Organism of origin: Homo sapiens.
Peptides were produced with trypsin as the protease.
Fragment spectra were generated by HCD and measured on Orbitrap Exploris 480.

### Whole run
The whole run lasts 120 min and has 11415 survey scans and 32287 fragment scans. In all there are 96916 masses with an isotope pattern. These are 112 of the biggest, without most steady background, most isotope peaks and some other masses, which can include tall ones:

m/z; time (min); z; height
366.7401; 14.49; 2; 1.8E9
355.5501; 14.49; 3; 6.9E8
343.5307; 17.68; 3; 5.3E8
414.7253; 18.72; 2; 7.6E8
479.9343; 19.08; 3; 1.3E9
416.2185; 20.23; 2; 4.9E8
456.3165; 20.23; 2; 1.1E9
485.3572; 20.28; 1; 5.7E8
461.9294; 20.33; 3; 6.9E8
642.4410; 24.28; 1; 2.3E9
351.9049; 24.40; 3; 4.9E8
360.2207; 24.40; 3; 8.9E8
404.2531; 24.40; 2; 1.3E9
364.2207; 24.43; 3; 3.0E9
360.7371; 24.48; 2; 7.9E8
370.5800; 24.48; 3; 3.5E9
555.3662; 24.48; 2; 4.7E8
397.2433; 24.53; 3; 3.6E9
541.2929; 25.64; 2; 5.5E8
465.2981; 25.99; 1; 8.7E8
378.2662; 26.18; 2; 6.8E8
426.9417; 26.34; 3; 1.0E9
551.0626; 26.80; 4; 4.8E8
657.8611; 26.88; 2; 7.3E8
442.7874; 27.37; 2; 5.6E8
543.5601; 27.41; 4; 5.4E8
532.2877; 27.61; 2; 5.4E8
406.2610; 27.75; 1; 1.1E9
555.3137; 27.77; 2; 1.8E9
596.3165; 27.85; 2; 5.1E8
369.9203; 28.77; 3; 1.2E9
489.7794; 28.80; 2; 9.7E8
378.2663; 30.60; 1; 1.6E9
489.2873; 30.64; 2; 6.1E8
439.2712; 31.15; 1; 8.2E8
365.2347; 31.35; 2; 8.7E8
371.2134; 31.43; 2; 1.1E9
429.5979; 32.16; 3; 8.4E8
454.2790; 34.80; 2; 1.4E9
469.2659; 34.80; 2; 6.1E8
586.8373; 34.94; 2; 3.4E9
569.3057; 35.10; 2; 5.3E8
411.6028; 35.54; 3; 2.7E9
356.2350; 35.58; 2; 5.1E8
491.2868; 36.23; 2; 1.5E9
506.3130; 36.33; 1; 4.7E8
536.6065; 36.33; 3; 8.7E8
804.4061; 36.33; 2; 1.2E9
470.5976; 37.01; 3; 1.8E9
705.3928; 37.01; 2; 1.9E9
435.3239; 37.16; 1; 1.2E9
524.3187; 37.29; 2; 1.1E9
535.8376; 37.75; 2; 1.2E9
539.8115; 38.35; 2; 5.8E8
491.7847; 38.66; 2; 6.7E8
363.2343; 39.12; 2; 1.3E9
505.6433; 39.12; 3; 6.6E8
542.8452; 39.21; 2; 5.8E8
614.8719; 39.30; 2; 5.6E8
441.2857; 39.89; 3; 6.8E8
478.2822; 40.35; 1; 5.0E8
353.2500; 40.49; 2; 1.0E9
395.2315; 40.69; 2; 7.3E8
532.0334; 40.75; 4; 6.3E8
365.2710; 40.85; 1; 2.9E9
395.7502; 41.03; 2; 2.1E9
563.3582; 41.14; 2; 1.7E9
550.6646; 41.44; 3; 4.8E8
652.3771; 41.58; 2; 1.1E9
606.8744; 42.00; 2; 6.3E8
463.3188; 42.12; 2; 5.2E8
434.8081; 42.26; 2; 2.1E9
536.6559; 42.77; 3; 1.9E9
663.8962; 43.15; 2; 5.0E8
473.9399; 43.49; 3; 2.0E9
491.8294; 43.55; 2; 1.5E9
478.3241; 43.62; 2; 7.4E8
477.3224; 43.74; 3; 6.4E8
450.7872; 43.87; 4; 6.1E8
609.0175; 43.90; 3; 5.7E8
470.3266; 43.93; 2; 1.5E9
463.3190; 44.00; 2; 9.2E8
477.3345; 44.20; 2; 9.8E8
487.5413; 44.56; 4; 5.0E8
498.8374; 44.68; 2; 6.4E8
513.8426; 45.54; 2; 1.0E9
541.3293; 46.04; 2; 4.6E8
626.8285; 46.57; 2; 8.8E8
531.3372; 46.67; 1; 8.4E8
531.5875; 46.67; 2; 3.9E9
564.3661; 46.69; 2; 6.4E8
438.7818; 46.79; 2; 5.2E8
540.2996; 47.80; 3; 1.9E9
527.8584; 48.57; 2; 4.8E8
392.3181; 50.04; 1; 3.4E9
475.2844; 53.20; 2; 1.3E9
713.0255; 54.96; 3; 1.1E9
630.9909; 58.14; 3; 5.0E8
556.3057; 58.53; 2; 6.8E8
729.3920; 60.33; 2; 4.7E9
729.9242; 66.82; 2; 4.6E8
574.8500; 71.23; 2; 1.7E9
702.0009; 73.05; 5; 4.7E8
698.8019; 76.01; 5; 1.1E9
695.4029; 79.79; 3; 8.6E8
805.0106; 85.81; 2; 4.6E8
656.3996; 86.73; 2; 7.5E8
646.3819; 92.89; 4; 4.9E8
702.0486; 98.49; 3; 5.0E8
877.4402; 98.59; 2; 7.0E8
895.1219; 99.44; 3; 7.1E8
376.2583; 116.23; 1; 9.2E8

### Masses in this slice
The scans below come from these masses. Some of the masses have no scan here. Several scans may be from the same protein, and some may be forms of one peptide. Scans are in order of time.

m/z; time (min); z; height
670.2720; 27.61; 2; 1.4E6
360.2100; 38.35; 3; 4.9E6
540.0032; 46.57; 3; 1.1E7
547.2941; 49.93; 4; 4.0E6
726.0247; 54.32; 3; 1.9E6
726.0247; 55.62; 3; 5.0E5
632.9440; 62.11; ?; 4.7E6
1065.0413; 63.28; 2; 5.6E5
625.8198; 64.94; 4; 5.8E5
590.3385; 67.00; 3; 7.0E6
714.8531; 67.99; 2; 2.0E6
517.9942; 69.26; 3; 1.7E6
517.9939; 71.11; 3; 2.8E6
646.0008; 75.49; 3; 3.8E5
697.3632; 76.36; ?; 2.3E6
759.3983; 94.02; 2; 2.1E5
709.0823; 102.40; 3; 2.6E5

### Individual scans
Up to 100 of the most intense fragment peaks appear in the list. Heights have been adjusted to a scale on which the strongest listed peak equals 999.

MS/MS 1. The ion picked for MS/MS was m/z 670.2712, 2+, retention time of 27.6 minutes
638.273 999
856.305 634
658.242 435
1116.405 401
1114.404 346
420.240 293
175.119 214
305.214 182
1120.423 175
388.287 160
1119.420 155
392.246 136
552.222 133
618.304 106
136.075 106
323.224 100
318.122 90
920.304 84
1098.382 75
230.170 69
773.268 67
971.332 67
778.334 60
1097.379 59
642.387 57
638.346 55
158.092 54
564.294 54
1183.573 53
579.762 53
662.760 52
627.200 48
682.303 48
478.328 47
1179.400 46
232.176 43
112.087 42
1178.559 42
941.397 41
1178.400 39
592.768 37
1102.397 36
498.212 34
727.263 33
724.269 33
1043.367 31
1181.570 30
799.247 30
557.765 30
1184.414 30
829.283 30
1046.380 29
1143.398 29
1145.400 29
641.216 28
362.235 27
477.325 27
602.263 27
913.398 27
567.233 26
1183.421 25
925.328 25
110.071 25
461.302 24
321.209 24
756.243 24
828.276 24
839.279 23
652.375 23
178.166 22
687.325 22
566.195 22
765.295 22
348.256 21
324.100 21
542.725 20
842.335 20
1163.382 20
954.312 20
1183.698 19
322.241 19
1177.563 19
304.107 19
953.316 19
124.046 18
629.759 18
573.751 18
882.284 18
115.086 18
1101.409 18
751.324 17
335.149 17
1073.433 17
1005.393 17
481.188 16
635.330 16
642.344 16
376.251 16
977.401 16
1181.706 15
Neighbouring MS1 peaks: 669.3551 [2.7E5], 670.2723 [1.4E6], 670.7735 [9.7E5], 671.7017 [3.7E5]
Peptide call: [TMTpro]-N[Deamidated]M[Oxidation]DC[Carbamidomethyl]YC[Carbamidomethyl]R (confidence 0.99)
Source protein: Neutrophil defensin 3 (DEFA3, P59666)
Ion assignments:
m/z 112.087: Imm-R-NH3
m/z 136.075: Imm-Y
m/z 158.092: y1-NH3
m/z 175.119: y1
m/z 305.214: tag ion
m/z 318.122: y2-NH3
m/z 335.149: y2
m/z 392.246: a1
m/z 420.240: b1
m/z 481.188: y3-NH3
m/z 498.212: y3
m/z 618.304: b3-CH4SO
m/z 638.273: prec-CH4SO++
m/z 641.216: y4-NH3
m/z 658.242: y4
m/z 682.303: b3
m/z 756.243: y5-NH3
m/z 773.268: y5
m/z 778.334: b4-CH4SO
m/z 842.335: b4
m/z 856.305: y6-CH4SO
m/z 920.304: y6
m/z 941.397: b5-CH4SO
m/z 977.401: a5
m/z 1005.393: b5

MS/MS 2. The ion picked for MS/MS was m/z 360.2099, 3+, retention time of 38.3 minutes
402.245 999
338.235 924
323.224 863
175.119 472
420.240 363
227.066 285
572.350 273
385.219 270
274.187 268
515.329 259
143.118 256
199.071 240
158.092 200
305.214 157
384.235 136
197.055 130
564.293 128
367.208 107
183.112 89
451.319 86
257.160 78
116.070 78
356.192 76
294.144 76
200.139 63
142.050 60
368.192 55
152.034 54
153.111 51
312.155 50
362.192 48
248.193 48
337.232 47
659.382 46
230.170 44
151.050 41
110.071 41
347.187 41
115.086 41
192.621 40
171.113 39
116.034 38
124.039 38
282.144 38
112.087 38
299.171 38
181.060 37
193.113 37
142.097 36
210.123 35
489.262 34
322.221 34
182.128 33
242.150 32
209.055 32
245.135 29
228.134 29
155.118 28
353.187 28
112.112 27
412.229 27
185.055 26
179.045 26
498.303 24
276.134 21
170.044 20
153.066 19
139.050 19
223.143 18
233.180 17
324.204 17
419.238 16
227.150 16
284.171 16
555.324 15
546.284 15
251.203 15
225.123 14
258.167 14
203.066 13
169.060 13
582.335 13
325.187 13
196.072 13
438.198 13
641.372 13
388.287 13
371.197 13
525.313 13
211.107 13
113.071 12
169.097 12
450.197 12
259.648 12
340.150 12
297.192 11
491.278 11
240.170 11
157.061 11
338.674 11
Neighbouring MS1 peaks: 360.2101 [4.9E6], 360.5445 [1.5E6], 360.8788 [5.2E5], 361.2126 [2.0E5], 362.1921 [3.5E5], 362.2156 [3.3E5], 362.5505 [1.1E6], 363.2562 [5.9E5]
Peptide call: unassigned

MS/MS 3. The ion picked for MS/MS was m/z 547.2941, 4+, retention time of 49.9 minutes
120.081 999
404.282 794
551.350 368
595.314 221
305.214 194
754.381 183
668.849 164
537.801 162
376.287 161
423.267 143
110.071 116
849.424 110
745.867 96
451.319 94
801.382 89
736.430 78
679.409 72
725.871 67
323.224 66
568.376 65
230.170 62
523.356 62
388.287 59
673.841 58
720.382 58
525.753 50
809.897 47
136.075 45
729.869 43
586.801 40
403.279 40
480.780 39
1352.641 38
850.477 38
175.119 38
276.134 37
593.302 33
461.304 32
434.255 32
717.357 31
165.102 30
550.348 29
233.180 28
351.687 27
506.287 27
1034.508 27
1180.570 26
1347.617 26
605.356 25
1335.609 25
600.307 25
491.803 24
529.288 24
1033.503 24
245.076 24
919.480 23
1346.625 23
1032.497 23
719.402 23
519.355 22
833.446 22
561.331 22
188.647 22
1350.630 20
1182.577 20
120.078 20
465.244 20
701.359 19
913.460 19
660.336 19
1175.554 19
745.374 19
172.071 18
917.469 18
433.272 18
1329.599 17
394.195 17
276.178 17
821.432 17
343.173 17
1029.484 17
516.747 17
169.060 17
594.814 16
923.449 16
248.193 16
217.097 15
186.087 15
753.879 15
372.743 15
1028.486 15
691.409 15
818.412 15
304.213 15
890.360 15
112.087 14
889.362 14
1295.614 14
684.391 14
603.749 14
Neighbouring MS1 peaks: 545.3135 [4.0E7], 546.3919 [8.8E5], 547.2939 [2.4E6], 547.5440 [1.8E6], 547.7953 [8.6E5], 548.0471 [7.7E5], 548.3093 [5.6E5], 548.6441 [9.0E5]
Peptide call: [TMTpro]-VFQGNFDNDTHRK[TMTpro] (confidence 0.99)
Source protein: EGF-like repeat and discoidin I-like domain-containing protein 3 (EDIL3, O43854)
Ion assignments:
m/z 110.071: Imm-H
m/z 112.087: Imm-R-NH3
m/z 120.081: Imm-F
m/z 172.071: GN internal
m/z 186.087: QG internal
m/z 276.134: FQ internal
m/z 304.213: y2++
m/z 305.214: tag ion
m/z 372.743: y3++
m/z 376.287: a1
m/z 404.282: b1
m/z 423.267: y4++
m/z 451.319: y1
m/z 480.780: y5++
m/z 523.356: a2
m/z 529.288: y6-NH3++
m/z 537.801: y6++
m/z 551.350: b2
m/z 586.801: y7-NH3++
m/z 595.314: y7++
m/z 660.336: y8-NH3++
m/z 668.849: y8++
m/z 679.409: b3
m/z 717.357: y9-NH3++
m/z 719.402: b4-NH3
m/z 725.871: y9++
m/z 736.430: b4
m/z 745.374: y10-H2O++
m/z 745.867: y10-NH3++
m/z 754.381: y10++
m/z 809.897: y11-NH3++
m/z 818.412: y11++
m/z 833.446: b5-NH3
m/z 850.477: b5

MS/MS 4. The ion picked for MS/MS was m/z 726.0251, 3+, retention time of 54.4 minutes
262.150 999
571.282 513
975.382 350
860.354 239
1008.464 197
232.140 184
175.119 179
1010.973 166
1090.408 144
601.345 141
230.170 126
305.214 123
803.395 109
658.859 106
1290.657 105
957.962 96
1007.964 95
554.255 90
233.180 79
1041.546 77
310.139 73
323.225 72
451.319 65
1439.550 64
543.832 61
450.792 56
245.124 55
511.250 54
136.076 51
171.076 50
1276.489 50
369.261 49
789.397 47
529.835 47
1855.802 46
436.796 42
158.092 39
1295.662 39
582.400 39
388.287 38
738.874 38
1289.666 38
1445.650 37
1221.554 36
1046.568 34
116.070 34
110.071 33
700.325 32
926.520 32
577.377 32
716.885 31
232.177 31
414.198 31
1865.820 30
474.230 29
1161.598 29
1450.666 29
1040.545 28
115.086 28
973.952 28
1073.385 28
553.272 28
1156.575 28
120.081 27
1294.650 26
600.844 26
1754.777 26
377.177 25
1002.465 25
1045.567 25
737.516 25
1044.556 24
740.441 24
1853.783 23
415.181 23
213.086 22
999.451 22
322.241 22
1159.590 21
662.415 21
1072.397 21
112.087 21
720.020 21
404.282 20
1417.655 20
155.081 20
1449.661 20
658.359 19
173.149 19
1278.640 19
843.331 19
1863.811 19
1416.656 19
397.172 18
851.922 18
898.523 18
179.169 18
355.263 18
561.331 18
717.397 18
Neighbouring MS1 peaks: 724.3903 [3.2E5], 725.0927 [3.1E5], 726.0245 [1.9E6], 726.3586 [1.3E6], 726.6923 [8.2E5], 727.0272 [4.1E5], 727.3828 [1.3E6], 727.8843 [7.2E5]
Peptide call: [TMTpro]-K[TMTpro]YWN[Deamidated]DC[Carbamidomethyl]EPPDSR (confidence 0.99)
Source protein: Histidine-rich glycoprotein (HRG, P04196)
Ion assignments:
m/z 112.087: Imm-R-NH3
m/z 136.076: Imm-Y
m/z 158.092: y1-NH3
m/z 175.119: y1
m/z 213.086: PD internal
m/z 245.124: y2-NH3
m/z 262.150: y2
m/z 305.214: tag ion
m/z 310.139: PPD internal
m/z 369.261: b1++
m/z 377.177: y3
m/z 397.172: PPDS internal
m/z 450.792: b2++
m/z 474.230: y4
m/z 543.832: b3++
m/z 553.272: y5-H2O
m/z 554.255: y5-NH3
m/z 571.282: y5
m/z 601.345: b4++
m/z 658.859: b5++
m/z 700.325: y6
m/z 720.020: prec-H2O+++
m/z 737.516: b1
m/z 738.874: b6++
m/z 803.395: b7++
m/z 843.331: y7-NH3
m/z 851.922: b8++
m/z 860.354: y7
m/z 957.962: b10++
m/z 975.382: y8
m/z 1072.397: y9-H2O
m/z 1073.385: y9-NH3
m/z 1090.408: y9
m/z 1276.489: y10
m/z 1439.550: y11

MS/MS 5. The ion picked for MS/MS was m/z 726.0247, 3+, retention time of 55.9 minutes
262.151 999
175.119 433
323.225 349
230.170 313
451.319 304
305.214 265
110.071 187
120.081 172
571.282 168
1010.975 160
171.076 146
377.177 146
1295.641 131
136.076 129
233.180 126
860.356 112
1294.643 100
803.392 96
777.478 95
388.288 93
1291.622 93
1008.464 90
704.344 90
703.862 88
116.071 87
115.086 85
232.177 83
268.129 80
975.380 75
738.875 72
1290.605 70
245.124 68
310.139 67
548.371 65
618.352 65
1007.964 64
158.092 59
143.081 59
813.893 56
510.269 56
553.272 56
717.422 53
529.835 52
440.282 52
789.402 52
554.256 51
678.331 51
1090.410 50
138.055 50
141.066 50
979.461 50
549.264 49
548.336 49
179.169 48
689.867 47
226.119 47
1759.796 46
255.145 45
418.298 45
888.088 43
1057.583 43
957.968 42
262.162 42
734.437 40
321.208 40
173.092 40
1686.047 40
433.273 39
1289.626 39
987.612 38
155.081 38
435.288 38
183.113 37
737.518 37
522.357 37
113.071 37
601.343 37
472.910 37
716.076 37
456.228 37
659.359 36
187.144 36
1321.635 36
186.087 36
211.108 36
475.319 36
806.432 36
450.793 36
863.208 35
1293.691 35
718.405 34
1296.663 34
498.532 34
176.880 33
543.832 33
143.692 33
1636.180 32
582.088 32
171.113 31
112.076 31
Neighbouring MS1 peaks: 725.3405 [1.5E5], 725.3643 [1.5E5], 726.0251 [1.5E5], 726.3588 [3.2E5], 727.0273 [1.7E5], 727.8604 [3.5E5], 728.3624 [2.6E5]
Same precursor as scan 4. Recurring here: that scan's b10++, y1, y2, y3, y5, y7, y8 and y9.
Peptide call: [TMTpro]-K[TMTpro]YWN[Deamidated]DC[Carbamidomethyl]EPPDSR (confidence 0.99)
Source protein: Histidine-rich glycoprotein (HRG, P04196)
Ion assignments:
m/z 136.076: Imm-Y
m/z 158.092: y1-NH3
m/z 175.119: y1
m/z 245.124: y2-NH3
m/z 262.151: y2
m/z 305.214: tag ion
m/z 310.139: PPD internal
m/z 377.177: y3
m/z 450.793: b2++
m/z 543.832: b3++
m/z 553.272: y5-H2O
m/z 554.256: y5-NH3
m/z 571.282: y5
m/z 601.343: b4++
m/z 737.518: b1
m/z 738.875: b6++
m/z 803.392: b7++
m/z 860.356: y7
m/z 957.968: b10++
m/z 975.380: y8
m/z 1090.410: y9

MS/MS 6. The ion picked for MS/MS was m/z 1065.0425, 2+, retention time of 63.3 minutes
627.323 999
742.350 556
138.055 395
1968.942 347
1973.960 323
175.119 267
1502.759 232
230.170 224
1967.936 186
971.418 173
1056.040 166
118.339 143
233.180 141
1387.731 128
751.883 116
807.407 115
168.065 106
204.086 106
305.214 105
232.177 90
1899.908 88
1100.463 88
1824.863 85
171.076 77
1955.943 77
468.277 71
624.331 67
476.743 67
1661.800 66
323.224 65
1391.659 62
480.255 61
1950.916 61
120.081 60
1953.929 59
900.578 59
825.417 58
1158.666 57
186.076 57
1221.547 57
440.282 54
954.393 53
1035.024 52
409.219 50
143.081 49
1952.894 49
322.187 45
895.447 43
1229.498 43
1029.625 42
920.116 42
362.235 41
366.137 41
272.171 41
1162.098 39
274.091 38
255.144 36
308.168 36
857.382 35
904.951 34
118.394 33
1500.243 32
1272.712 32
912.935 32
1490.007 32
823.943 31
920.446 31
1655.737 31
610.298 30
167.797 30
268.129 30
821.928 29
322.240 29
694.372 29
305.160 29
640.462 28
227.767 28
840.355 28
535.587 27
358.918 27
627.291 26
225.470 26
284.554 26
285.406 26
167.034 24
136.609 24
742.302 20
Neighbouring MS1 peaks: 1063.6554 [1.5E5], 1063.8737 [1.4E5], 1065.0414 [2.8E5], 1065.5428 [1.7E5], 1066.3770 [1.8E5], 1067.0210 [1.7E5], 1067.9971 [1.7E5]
Peptide call: [TMTpro]-YK[TMTpro]EENDDFASFR (confidence 0.99)
Source protein: Histidine-rich glycoprotein (HRG, P04196)
Ion assignments:
m/z 120.081: Imm-F
m/z 175.119: y1
m/z 305.160: y2-NH3
m/z 305.214: tag ion
m/z 322.187: y2
m/z 409.219: y3
m/z 440.282: a1
m/z 468.277: b1
m/z 480.255: y4
m/z 610.298: y5-NH3
m/z 627.323: y5
m/z 694.372: b6++
m/z 742.350: y6
m/z 751.883: b7++
m/z 825.417: b8++
m/z 840.355: y7-NH3
m/z 857.382: y7
m/z 895.447: b10-H2O++
m/z 900.578: b2
m/z 954.393: y8-NH3
m/z 971.418: y8
m/z 1029.625: b3
m/z 1056.040: prec-H2O++
m/z 1100.463: y9
m/z 1158.666: b4
m/z 1229.498: y10
m/z 1272.712: b5
m/z 1387.731: b6
m/z 1502.759: b7
m/z 1661.800: y11

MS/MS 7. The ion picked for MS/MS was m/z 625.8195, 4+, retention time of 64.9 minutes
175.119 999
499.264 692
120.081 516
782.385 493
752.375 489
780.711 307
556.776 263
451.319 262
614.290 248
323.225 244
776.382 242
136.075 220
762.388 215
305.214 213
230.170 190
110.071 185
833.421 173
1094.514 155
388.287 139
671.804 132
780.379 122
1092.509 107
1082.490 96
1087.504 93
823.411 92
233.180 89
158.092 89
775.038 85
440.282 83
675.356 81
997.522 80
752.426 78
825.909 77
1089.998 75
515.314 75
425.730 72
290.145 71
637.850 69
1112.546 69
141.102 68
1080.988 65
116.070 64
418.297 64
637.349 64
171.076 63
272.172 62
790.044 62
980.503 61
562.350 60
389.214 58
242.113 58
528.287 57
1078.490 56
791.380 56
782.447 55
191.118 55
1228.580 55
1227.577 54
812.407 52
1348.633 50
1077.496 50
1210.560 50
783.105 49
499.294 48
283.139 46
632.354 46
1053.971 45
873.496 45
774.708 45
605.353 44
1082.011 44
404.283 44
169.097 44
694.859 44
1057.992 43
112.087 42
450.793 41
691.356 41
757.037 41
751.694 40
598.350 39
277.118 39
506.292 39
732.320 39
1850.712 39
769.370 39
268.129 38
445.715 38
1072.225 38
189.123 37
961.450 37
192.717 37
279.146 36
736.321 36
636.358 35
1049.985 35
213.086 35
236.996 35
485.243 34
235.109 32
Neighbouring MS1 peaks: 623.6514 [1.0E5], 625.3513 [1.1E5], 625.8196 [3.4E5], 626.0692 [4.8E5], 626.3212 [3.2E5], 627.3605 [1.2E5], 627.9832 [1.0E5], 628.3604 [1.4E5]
Peptide call: [TMTpro]-YK[TMTpro]EEN[Deamidated]DDFASFRVDR (confidence 0.99)
Source protein: Histidine-rich glycoprotein (HRG, P04196)
Ion assignments:
m/z 112.087: Imm-R-NH3
m/z 120.081: Imm-F
m/z 136.075: Imm-Y
m/z 158.092: y1-NH3
m/z 175.119: y1
m/z 235.109: SF internal
m/z 290.145: y2
m/z 305.214: tag ion
m/z 389.214: y3
m/z 425.730: y7++
m/z 440.282: a1
m/z 450.793: b2++
m/z 499.264: y8++
m/z 515.314: b3++
m/z 528.287: y4-NH3
m/z 556.776: y9++
m/z 562.350: K[TMTpro]E internal
m/z 614.290: y10++
m/z 637.349: b5++
m/z 637.850: b5++ M+1
m/z 671.804: y11++
m/z 675.356: y5-NH3
m/z 694.859: b6++
m/z 736.321: y12++
m/z 752.375: b7++
m/z 762.388: y6-NH3
m/z 825.909: b8++
m/z 833.421: y7-NH3
m/z 980.503: y8-NH3
m/z 997.522: y8
m/z 1112.546: y9
m/z 1227.577: y10
m/z 1228.580: y10 M+1

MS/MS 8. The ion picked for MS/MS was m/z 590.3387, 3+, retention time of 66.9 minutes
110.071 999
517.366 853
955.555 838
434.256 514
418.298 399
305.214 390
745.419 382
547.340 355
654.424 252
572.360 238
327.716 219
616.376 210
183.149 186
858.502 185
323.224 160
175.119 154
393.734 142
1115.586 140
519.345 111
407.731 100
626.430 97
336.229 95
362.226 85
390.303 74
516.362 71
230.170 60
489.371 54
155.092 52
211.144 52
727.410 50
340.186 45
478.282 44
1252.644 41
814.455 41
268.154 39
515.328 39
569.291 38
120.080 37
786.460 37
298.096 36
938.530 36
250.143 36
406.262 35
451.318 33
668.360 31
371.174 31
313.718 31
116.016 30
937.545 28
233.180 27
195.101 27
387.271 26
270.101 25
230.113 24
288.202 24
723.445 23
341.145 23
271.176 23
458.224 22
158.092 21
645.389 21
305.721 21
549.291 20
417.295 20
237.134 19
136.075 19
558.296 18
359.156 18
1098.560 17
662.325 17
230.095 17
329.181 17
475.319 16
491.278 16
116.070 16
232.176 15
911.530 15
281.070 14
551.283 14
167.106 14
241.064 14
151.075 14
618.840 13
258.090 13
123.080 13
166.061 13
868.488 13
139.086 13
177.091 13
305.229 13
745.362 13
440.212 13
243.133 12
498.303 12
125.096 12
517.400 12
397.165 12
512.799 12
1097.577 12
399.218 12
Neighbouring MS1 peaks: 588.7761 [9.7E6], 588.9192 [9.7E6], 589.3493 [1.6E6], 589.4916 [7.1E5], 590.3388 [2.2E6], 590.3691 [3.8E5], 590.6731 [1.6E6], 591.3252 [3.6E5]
Peptide call: [TMTpro]-LVHC[Carbamidomethyl]PIETQVLR (confidence 0.99)
Source protein: Retinoic acid receptor responder protein 2 (RARRES2, Q99969)
Ion assignments:
m/z 110.071: Imm-H
m/z 158.092: y1-NH3
m/z 175.119: y1
m/z 183.149: PI-CO internal
m/z 211.144: PI internal
m/z 230.095: C[Carbamidomethyl]P-CO internal
m/z 230.113: TQ internal
m/z 237.134: VH internal
m/z 243.133: IE internal
m/z 258.090: C[Carbamidomethyl]P internal
m/z 270.101: HC[Carbamidomethyl]-CO internal
m/z 271.176: y2-NH3
m/z 288.202: y2
m/z 298.096: HC[Carbamidomethyl] internal
m/z 305.214: tag ion
m/z 327.716: b3++
m/z 329.181: TQV internal
m/z 340.186: PIE internal
m/z 341.145: ETQ-H2O internal
m/z 359.156: ETQ internal
m/z 371.174: C[Carbamidomethyl]PI internal
m/z 387.271: y3
m/z 390.303: a1
m/z 397.165: VHC[Carbamidomethyl] internal
m/z 407.731: b4++
m/z 418.298: b1
m/z 458.224: ETQV internal
m/z 478.282: y8++
m/z 489.371: a2
m/z 498.303: y4-NH3
m/z 512.799: b6++
m/z 515.328: y4
m/z 517.366: b2
m/z 549.291: y9-H2O++
m/z 558.296: y9++
m/z 569.291: PIETQ internal
m/z 616.376: y5
m/z 618.840: b8-H2O++
m/z 626.430: a3
m/z 654.424: b3
m/z 668.360: PIETQV internal
m/z 727.410: y6-H2O
m/z 745.419: y6
m/z 786.460: a4
m/z 814.455: b4
m/z 858.502: y7
m/z 937.545: y8-H2O
m/z 938.530: y8-NH3
m/z 955.555: y8
m/z 1097.577: y9-H2O
m/z 1098.560: y9-NH3
m/z 1115.586: y9
m/z 1252.644: y10

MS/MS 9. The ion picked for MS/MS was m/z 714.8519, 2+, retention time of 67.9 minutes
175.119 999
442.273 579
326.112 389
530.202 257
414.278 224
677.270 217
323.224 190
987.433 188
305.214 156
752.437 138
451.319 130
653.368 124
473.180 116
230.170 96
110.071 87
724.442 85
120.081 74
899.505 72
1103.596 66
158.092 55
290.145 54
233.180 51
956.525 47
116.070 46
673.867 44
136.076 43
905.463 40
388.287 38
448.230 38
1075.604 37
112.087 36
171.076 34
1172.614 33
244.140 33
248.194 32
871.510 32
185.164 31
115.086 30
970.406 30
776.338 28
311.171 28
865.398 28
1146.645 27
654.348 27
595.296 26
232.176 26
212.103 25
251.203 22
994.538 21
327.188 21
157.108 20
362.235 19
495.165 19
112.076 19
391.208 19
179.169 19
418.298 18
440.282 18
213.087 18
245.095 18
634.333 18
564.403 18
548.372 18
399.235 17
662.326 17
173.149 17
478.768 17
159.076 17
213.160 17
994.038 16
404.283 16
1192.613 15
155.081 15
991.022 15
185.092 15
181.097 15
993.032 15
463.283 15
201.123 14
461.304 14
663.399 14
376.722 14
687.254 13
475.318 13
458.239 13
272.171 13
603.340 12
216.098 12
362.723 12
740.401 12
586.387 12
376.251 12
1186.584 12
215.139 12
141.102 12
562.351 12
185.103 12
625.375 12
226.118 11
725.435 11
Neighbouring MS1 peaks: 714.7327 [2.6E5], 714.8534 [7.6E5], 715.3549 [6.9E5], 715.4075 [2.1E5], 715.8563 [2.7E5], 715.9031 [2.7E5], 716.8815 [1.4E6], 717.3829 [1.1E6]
Peptide call: [TMTpro]-HPNVFGFC[Trioxidation]R (confidence 0.90)
Source protein: Histidine-rich glycoprotein (HRG, P04196)
Ion assignments:
m/z 110.071: Imm-H
m/z 112.087: Imm-R-NH3
m/z 120.081: Imm-F
m/z 157.108: y1-H2O
m/z 158.092: y1-NH3
m/z 175.119: y1
m/z 212.103: PN internal
m/z 305.214: tag ion
m/z 311.171: PNV internal
m/z 326.112: y2
m/z 376.722: b4++
m/z 414.278: a1
m/z 442.273: b1
m/z 458.239: PNVF internal
m/z 473.180: y3
m/z 478.768: b6++
m/z 530.202: y4
m/z 625.375: a3
m/z 653.368: b3
m/z 662.326: PNVFGF internal
m/z 677.270: y5
m/z 724.442: a4
m/z 752.437: b4
m/z 776.338: y6
m/z 871.510: a5
m/z 899.505: b5
m/z 956.525: b6
m/z 970.406: y8-NH3
m/z 987.433: y8
m/z 1075.604: a7
m/z 1103.596: b7

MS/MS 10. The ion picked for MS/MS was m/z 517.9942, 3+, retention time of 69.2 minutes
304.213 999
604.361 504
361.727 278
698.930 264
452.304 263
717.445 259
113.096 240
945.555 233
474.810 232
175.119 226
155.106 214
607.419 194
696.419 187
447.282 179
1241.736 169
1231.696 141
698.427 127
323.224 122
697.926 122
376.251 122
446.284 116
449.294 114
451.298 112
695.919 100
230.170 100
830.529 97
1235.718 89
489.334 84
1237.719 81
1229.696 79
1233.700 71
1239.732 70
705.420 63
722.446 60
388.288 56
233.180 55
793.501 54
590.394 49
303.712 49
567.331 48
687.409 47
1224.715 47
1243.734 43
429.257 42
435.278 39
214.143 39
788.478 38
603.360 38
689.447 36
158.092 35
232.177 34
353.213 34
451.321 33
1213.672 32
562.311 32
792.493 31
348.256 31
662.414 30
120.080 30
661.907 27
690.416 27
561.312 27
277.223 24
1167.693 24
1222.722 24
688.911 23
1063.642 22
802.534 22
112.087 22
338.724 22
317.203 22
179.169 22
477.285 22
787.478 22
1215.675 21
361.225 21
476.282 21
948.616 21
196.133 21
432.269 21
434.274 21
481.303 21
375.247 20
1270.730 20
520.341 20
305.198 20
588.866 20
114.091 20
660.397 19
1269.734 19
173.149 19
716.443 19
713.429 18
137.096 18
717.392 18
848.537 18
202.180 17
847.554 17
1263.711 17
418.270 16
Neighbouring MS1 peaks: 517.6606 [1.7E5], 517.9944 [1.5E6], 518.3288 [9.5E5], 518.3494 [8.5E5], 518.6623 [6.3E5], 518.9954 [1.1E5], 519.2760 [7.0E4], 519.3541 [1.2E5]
Peptide call: [TMTpro]-ALDLIN[Deamidated]K[TMTpro]R (confidence 0.99)
Source protein: Histidine-rich glycoprotein (HRG, P04196)
Ion assignments:
m/z 112.087: Imm-R-NH3
m/z 158.092: y1-NH3
m/z 175.119: y1
m/z 304.213: y2++
m/z 348.256: a1
m/z 353.213: y3-NH3++
m/z 361.727: y3++
m/z 376.251: b1
m/z 418.270: y4++
m/z 474.810: y5++
m/z 489.334: b2
m/z 588.866: y7++
m/z 590.394: y2-NH3
m/z 604.361: b3
m/z 607.419: y2
m/z 689.447: a4
m/z 705.420: y3-NH3
m/z 717.445: b4
m/z 722.446: y3
m/z 802.534: a5
m/z 830.529: b5
m/z 945.555: b6
m/z 948.616: y5
m/z 1063.642: y6

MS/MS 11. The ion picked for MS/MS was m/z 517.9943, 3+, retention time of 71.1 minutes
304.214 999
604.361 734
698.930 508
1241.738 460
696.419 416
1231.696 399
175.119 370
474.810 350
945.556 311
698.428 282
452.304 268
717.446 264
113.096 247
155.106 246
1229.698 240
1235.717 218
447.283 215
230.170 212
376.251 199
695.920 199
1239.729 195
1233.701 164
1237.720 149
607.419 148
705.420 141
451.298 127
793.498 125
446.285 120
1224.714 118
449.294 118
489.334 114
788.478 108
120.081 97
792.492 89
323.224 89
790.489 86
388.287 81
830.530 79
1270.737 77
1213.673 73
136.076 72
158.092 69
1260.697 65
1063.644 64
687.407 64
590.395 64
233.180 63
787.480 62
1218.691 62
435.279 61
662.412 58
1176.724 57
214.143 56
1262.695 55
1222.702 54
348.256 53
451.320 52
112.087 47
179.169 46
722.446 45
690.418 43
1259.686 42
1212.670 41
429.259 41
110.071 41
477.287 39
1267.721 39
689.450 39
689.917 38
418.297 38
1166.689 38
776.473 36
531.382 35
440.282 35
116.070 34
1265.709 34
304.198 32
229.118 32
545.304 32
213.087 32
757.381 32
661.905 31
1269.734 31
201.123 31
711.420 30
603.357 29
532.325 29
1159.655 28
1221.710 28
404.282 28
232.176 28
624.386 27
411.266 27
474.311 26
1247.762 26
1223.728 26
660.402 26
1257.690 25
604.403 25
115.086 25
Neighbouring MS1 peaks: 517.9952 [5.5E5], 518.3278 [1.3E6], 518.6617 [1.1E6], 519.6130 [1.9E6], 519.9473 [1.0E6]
The same precursor as scan 10, but 2 min later. Recurring here: scan 10's b5, b6, y1, y2, y2++, y3, y5++ and y6.
Peptide call: [TMTpro]-ALDLIN[Deamidated]K[TMTpro]R (confidence 0.99)
Source protein: Histidine-rich glycoprotein (HRG, P04196)
Ion assignments:
m/z 112.087: Imm-R-NH3
m/z 158.092: y1-NH3
m/z 175.119: y1
m/z 304.214: y2++
m/z 348.256: a1
m/z 376.251: b1
m/z 474.810: y5++
m/z 489.334: b2
m/z 532.325: y6++
m/z 590.395: y2-NH3
m/z 604.361: b3
m/z 607.419: y2
m/z 689.450: a4
m/z 705.420: y3-NH3
m/z 717.446: b4
m/z 722.446: y3
m/z 830.530: b5
m/z 945.556: b6
m/z 1063.644: y6
m/z 1176.724: y7

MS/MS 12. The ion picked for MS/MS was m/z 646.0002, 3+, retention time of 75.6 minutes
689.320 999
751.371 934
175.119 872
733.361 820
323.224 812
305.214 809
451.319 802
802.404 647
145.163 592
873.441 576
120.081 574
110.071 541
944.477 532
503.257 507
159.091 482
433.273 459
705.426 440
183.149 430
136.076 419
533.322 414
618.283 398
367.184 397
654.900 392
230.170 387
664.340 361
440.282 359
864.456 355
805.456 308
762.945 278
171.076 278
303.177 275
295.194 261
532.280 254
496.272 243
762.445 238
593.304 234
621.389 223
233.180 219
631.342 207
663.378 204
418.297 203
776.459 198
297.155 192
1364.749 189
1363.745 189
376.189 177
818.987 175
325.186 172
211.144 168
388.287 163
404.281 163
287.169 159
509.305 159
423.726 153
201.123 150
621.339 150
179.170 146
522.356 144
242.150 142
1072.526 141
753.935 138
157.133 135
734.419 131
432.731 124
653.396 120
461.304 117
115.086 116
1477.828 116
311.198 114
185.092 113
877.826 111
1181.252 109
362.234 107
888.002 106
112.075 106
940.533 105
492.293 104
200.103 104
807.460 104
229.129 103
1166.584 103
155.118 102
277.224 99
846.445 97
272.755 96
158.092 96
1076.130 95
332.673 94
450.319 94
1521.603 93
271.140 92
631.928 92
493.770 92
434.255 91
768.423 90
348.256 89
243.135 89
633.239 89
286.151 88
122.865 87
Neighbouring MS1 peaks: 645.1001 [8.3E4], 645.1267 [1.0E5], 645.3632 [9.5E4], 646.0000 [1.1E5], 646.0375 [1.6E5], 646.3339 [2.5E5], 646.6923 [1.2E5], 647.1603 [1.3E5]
Peptide call: [TMTpro]-QC[Carbamidomethyl]ASLQAAIADAEQR (confidence 0.99)
Source protein: Keratin, type II cytoskeletal 6C (KRT6C, P48668) (or a close relative), a common contaminant
Ion assignments:
m/z 158.092: y1-NH3
m/z 175.119: y1
m/z 271.140: QAA internal
m/z 286.151: y2-NH3
m/z 303.177: y2
m/z 305.214: tag ion
m/z 433.273: b1
m/z 503.257: y4
m/z 593.304: b2
m/z 618.283: y5
m/z 664.340: b3
m/z 689.320: y6
m/z 733.361: b4-H2O
m/z 751.371: b4
m/z 802.404: y7
m/z 846.445: b5-H2O
m/z 864.456: b5
m/z 873.441: y8
m/z 944.477: y9

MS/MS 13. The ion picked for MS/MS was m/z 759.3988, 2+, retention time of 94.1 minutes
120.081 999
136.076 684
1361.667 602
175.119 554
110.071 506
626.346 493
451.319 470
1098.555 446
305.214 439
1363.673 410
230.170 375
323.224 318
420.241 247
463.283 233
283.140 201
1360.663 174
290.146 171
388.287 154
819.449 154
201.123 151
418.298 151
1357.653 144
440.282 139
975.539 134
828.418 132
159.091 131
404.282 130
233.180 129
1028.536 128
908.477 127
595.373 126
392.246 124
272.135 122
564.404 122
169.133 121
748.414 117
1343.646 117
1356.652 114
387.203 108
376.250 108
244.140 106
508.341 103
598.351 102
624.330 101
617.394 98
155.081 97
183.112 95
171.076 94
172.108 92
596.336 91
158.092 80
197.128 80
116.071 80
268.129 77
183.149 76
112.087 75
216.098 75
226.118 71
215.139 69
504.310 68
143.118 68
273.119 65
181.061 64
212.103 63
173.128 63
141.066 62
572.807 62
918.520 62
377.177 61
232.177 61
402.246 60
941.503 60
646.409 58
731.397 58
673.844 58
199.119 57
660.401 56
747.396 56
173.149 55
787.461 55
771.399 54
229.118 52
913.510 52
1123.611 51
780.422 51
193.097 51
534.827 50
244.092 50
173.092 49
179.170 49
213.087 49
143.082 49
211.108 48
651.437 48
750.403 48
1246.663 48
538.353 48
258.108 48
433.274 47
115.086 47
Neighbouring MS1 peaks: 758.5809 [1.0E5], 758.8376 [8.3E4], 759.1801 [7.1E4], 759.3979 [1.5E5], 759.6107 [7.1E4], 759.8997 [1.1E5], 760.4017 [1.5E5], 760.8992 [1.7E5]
Peptide call: [TMTpro]-DGFFGLSISDR (confidence 0.99)
Source protein: Laminin subunit beta-2 (LAMB2, P55268)
Ion assignments:
m/z 112.087: Imm-R-NH3
m/z 120.081: Imm-F
m/z 158.092: y1-NH3
m/z 175.119: y1
m/z 272.135: y2-H2O
m/z 273.119: y2-NH3
m/z 290.146: y2
m/z 305.214: tag ion
m/z 377.177: y3
m/z 392.246: a1
m/z 420.241: b1
m/z 596.336: a3
m/z 624.330: b3
m/z 747.396: y7
m/z 771.399: b4
m/z 828.418: b5
m/z 913.510: a6
m/z 941.503: b6
m/z 1028.536: b7
m/z 1098.555: y10
m/z 1123.611: b8-H2O

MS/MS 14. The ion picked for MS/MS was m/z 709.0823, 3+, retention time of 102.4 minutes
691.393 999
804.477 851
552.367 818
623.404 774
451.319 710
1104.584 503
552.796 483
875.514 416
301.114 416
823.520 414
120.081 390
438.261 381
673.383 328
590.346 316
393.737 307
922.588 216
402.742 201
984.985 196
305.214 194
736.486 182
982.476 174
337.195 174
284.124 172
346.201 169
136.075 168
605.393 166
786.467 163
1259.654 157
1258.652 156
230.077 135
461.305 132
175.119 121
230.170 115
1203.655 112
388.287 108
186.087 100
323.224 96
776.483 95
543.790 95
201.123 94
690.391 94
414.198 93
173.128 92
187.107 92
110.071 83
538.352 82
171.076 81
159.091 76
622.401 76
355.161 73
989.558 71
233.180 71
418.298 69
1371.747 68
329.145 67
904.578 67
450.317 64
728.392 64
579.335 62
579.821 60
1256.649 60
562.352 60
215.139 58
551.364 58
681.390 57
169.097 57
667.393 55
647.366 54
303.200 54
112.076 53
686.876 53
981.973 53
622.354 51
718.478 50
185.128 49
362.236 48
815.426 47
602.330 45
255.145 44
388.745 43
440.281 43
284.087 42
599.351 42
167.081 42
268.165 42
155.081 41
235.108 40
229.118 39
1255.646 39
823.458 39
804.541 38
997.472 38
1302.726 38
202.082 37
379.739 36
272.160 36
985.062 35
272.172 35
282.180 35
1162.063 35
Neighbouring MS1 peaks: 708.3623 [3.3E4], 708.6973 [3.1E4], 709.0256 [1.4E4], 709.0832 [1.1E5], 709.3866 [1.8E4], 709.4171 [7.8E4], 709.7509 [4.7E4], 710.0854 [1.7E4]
Peptide call: [TMTpro]-GVETIANDVVSLATK[TMTpro] (confidence 0.99)
Source protein: Dihydrolipoyllysine-residue acetyltransferase component of pyruvate dehydrogenase complex, mitochondrial (DLAT, P10515)
Ion assignments:
m/z 169.097: VS-H2O internal
m/z 173.128: SL-CO internal
m/z 185.128: IA internal
m/z 186.087: AN internal
m/z 187.107: VS internal
m/z 201.123: SL internal
m/z 202.082: ND-CO internal
m/z 215.139: TI internal
m/z 229.118: VE internal
m/z 230.077: ND internal
m/z 272.160: SLA internal
m/z 301.114: AND internal
m/z 303.200: y3-H2O++
m/z 305.214: tag ion
m/z 329.145: NDV internal
m/z 362.236: b1
m/z 414.198: IAND internal
m/z 451.319: y1
m/z 461.305: b2
m/z 552.367: y2
m/z 562.352: a3
m/z 590.346: b3
m/z 605.393: y3-H2O
m/z 623.404: y3
m/z 673.383: b4-H2O
m/z 691.393: b4
m/z 718.478: y4-H2O
m/z 736.486: y4
m/z 776.483: a5
m/z 786.467: b5-H2O
m/z 804.477: b5
m/z 823.520: y5
m/z 875.514: b6
m/z 904.578: y6-H2O
m/z 922.588: y6
m/z 989.558: b7
m/z 1104.584: b8
m/z 1203.655: b9
m/z 1302.726: b10
m/z 1371.747: b11-H2O

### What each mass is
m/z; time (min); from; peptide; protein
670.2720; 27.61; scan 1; [TMTpro]-N[Deamidated]M[Oxidation]DC[Carbamidomethyl]YC[Carbamidomethyl]R; DEFA3
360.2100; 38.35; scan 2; unknown; -
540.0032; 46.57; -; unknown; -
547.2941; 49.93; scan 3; [TMTpro]-VFQGNFDNDTHRK[TMTpro]; EDIL3
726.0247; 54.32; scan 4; [TMTpro]-K[TMTpro]YWN[Deamidated]DC[Carbamidomethyl]EPPDSR; HRG
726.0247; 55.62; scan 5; [TMTpro]-K[TMTpro]YWN[Deamidated]DC[Carbamidomethyl]EPPDSR; HRG
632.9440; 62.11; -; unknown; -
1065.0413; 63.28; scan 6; [TMTpro]-YK[TMTpro]EENDDFASFR; HRG
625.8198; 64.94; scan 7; [TMTpro]-YK[TMTpro]EEN[Deamidated]DDFASFRVDR; HRG
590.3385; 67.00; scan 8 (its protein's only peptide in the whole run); [TMTpro]-LVHC[Carbamidomethyl]PIETQVLR; RARRES2 (rests on one peptide)
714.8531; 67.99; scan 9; [TMTpro]-HPNVFGFC[Trioxidation]R; HRG
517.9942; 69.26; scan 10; [TMTpro]-ALDLIN[Deamidated]K[TMTpro]R; HRG
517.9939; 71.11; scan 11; [TMTpro]-ALDLIN[Deamidated]K[TMTpro]R; HRG
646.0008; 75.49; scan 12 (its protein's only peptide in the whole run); [TMTpro]-QC[Carbamidomethyl]ASLQAAIADAEQR; KRT6C (or a close relative), a contaminant (rests on one peptide)
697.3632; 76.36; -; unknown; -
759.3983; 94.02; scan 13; [TMTpro]-DGFFGLSISDR; LAMB2
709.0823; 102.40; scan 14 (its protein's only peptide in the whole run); [TMTpro]-GVETIANDVVSLATK[TMTpro]; DLAT (rests on one peptide)

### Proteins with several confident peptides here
- Scans 4, 5, 6, 7, 9, 10 and 11: 5 peptides of Histidine-rich glycoprotein (HRG, P04196). These scans cover residues 34-41, 84-95, 165-179 and 211-219 of its 525 residues.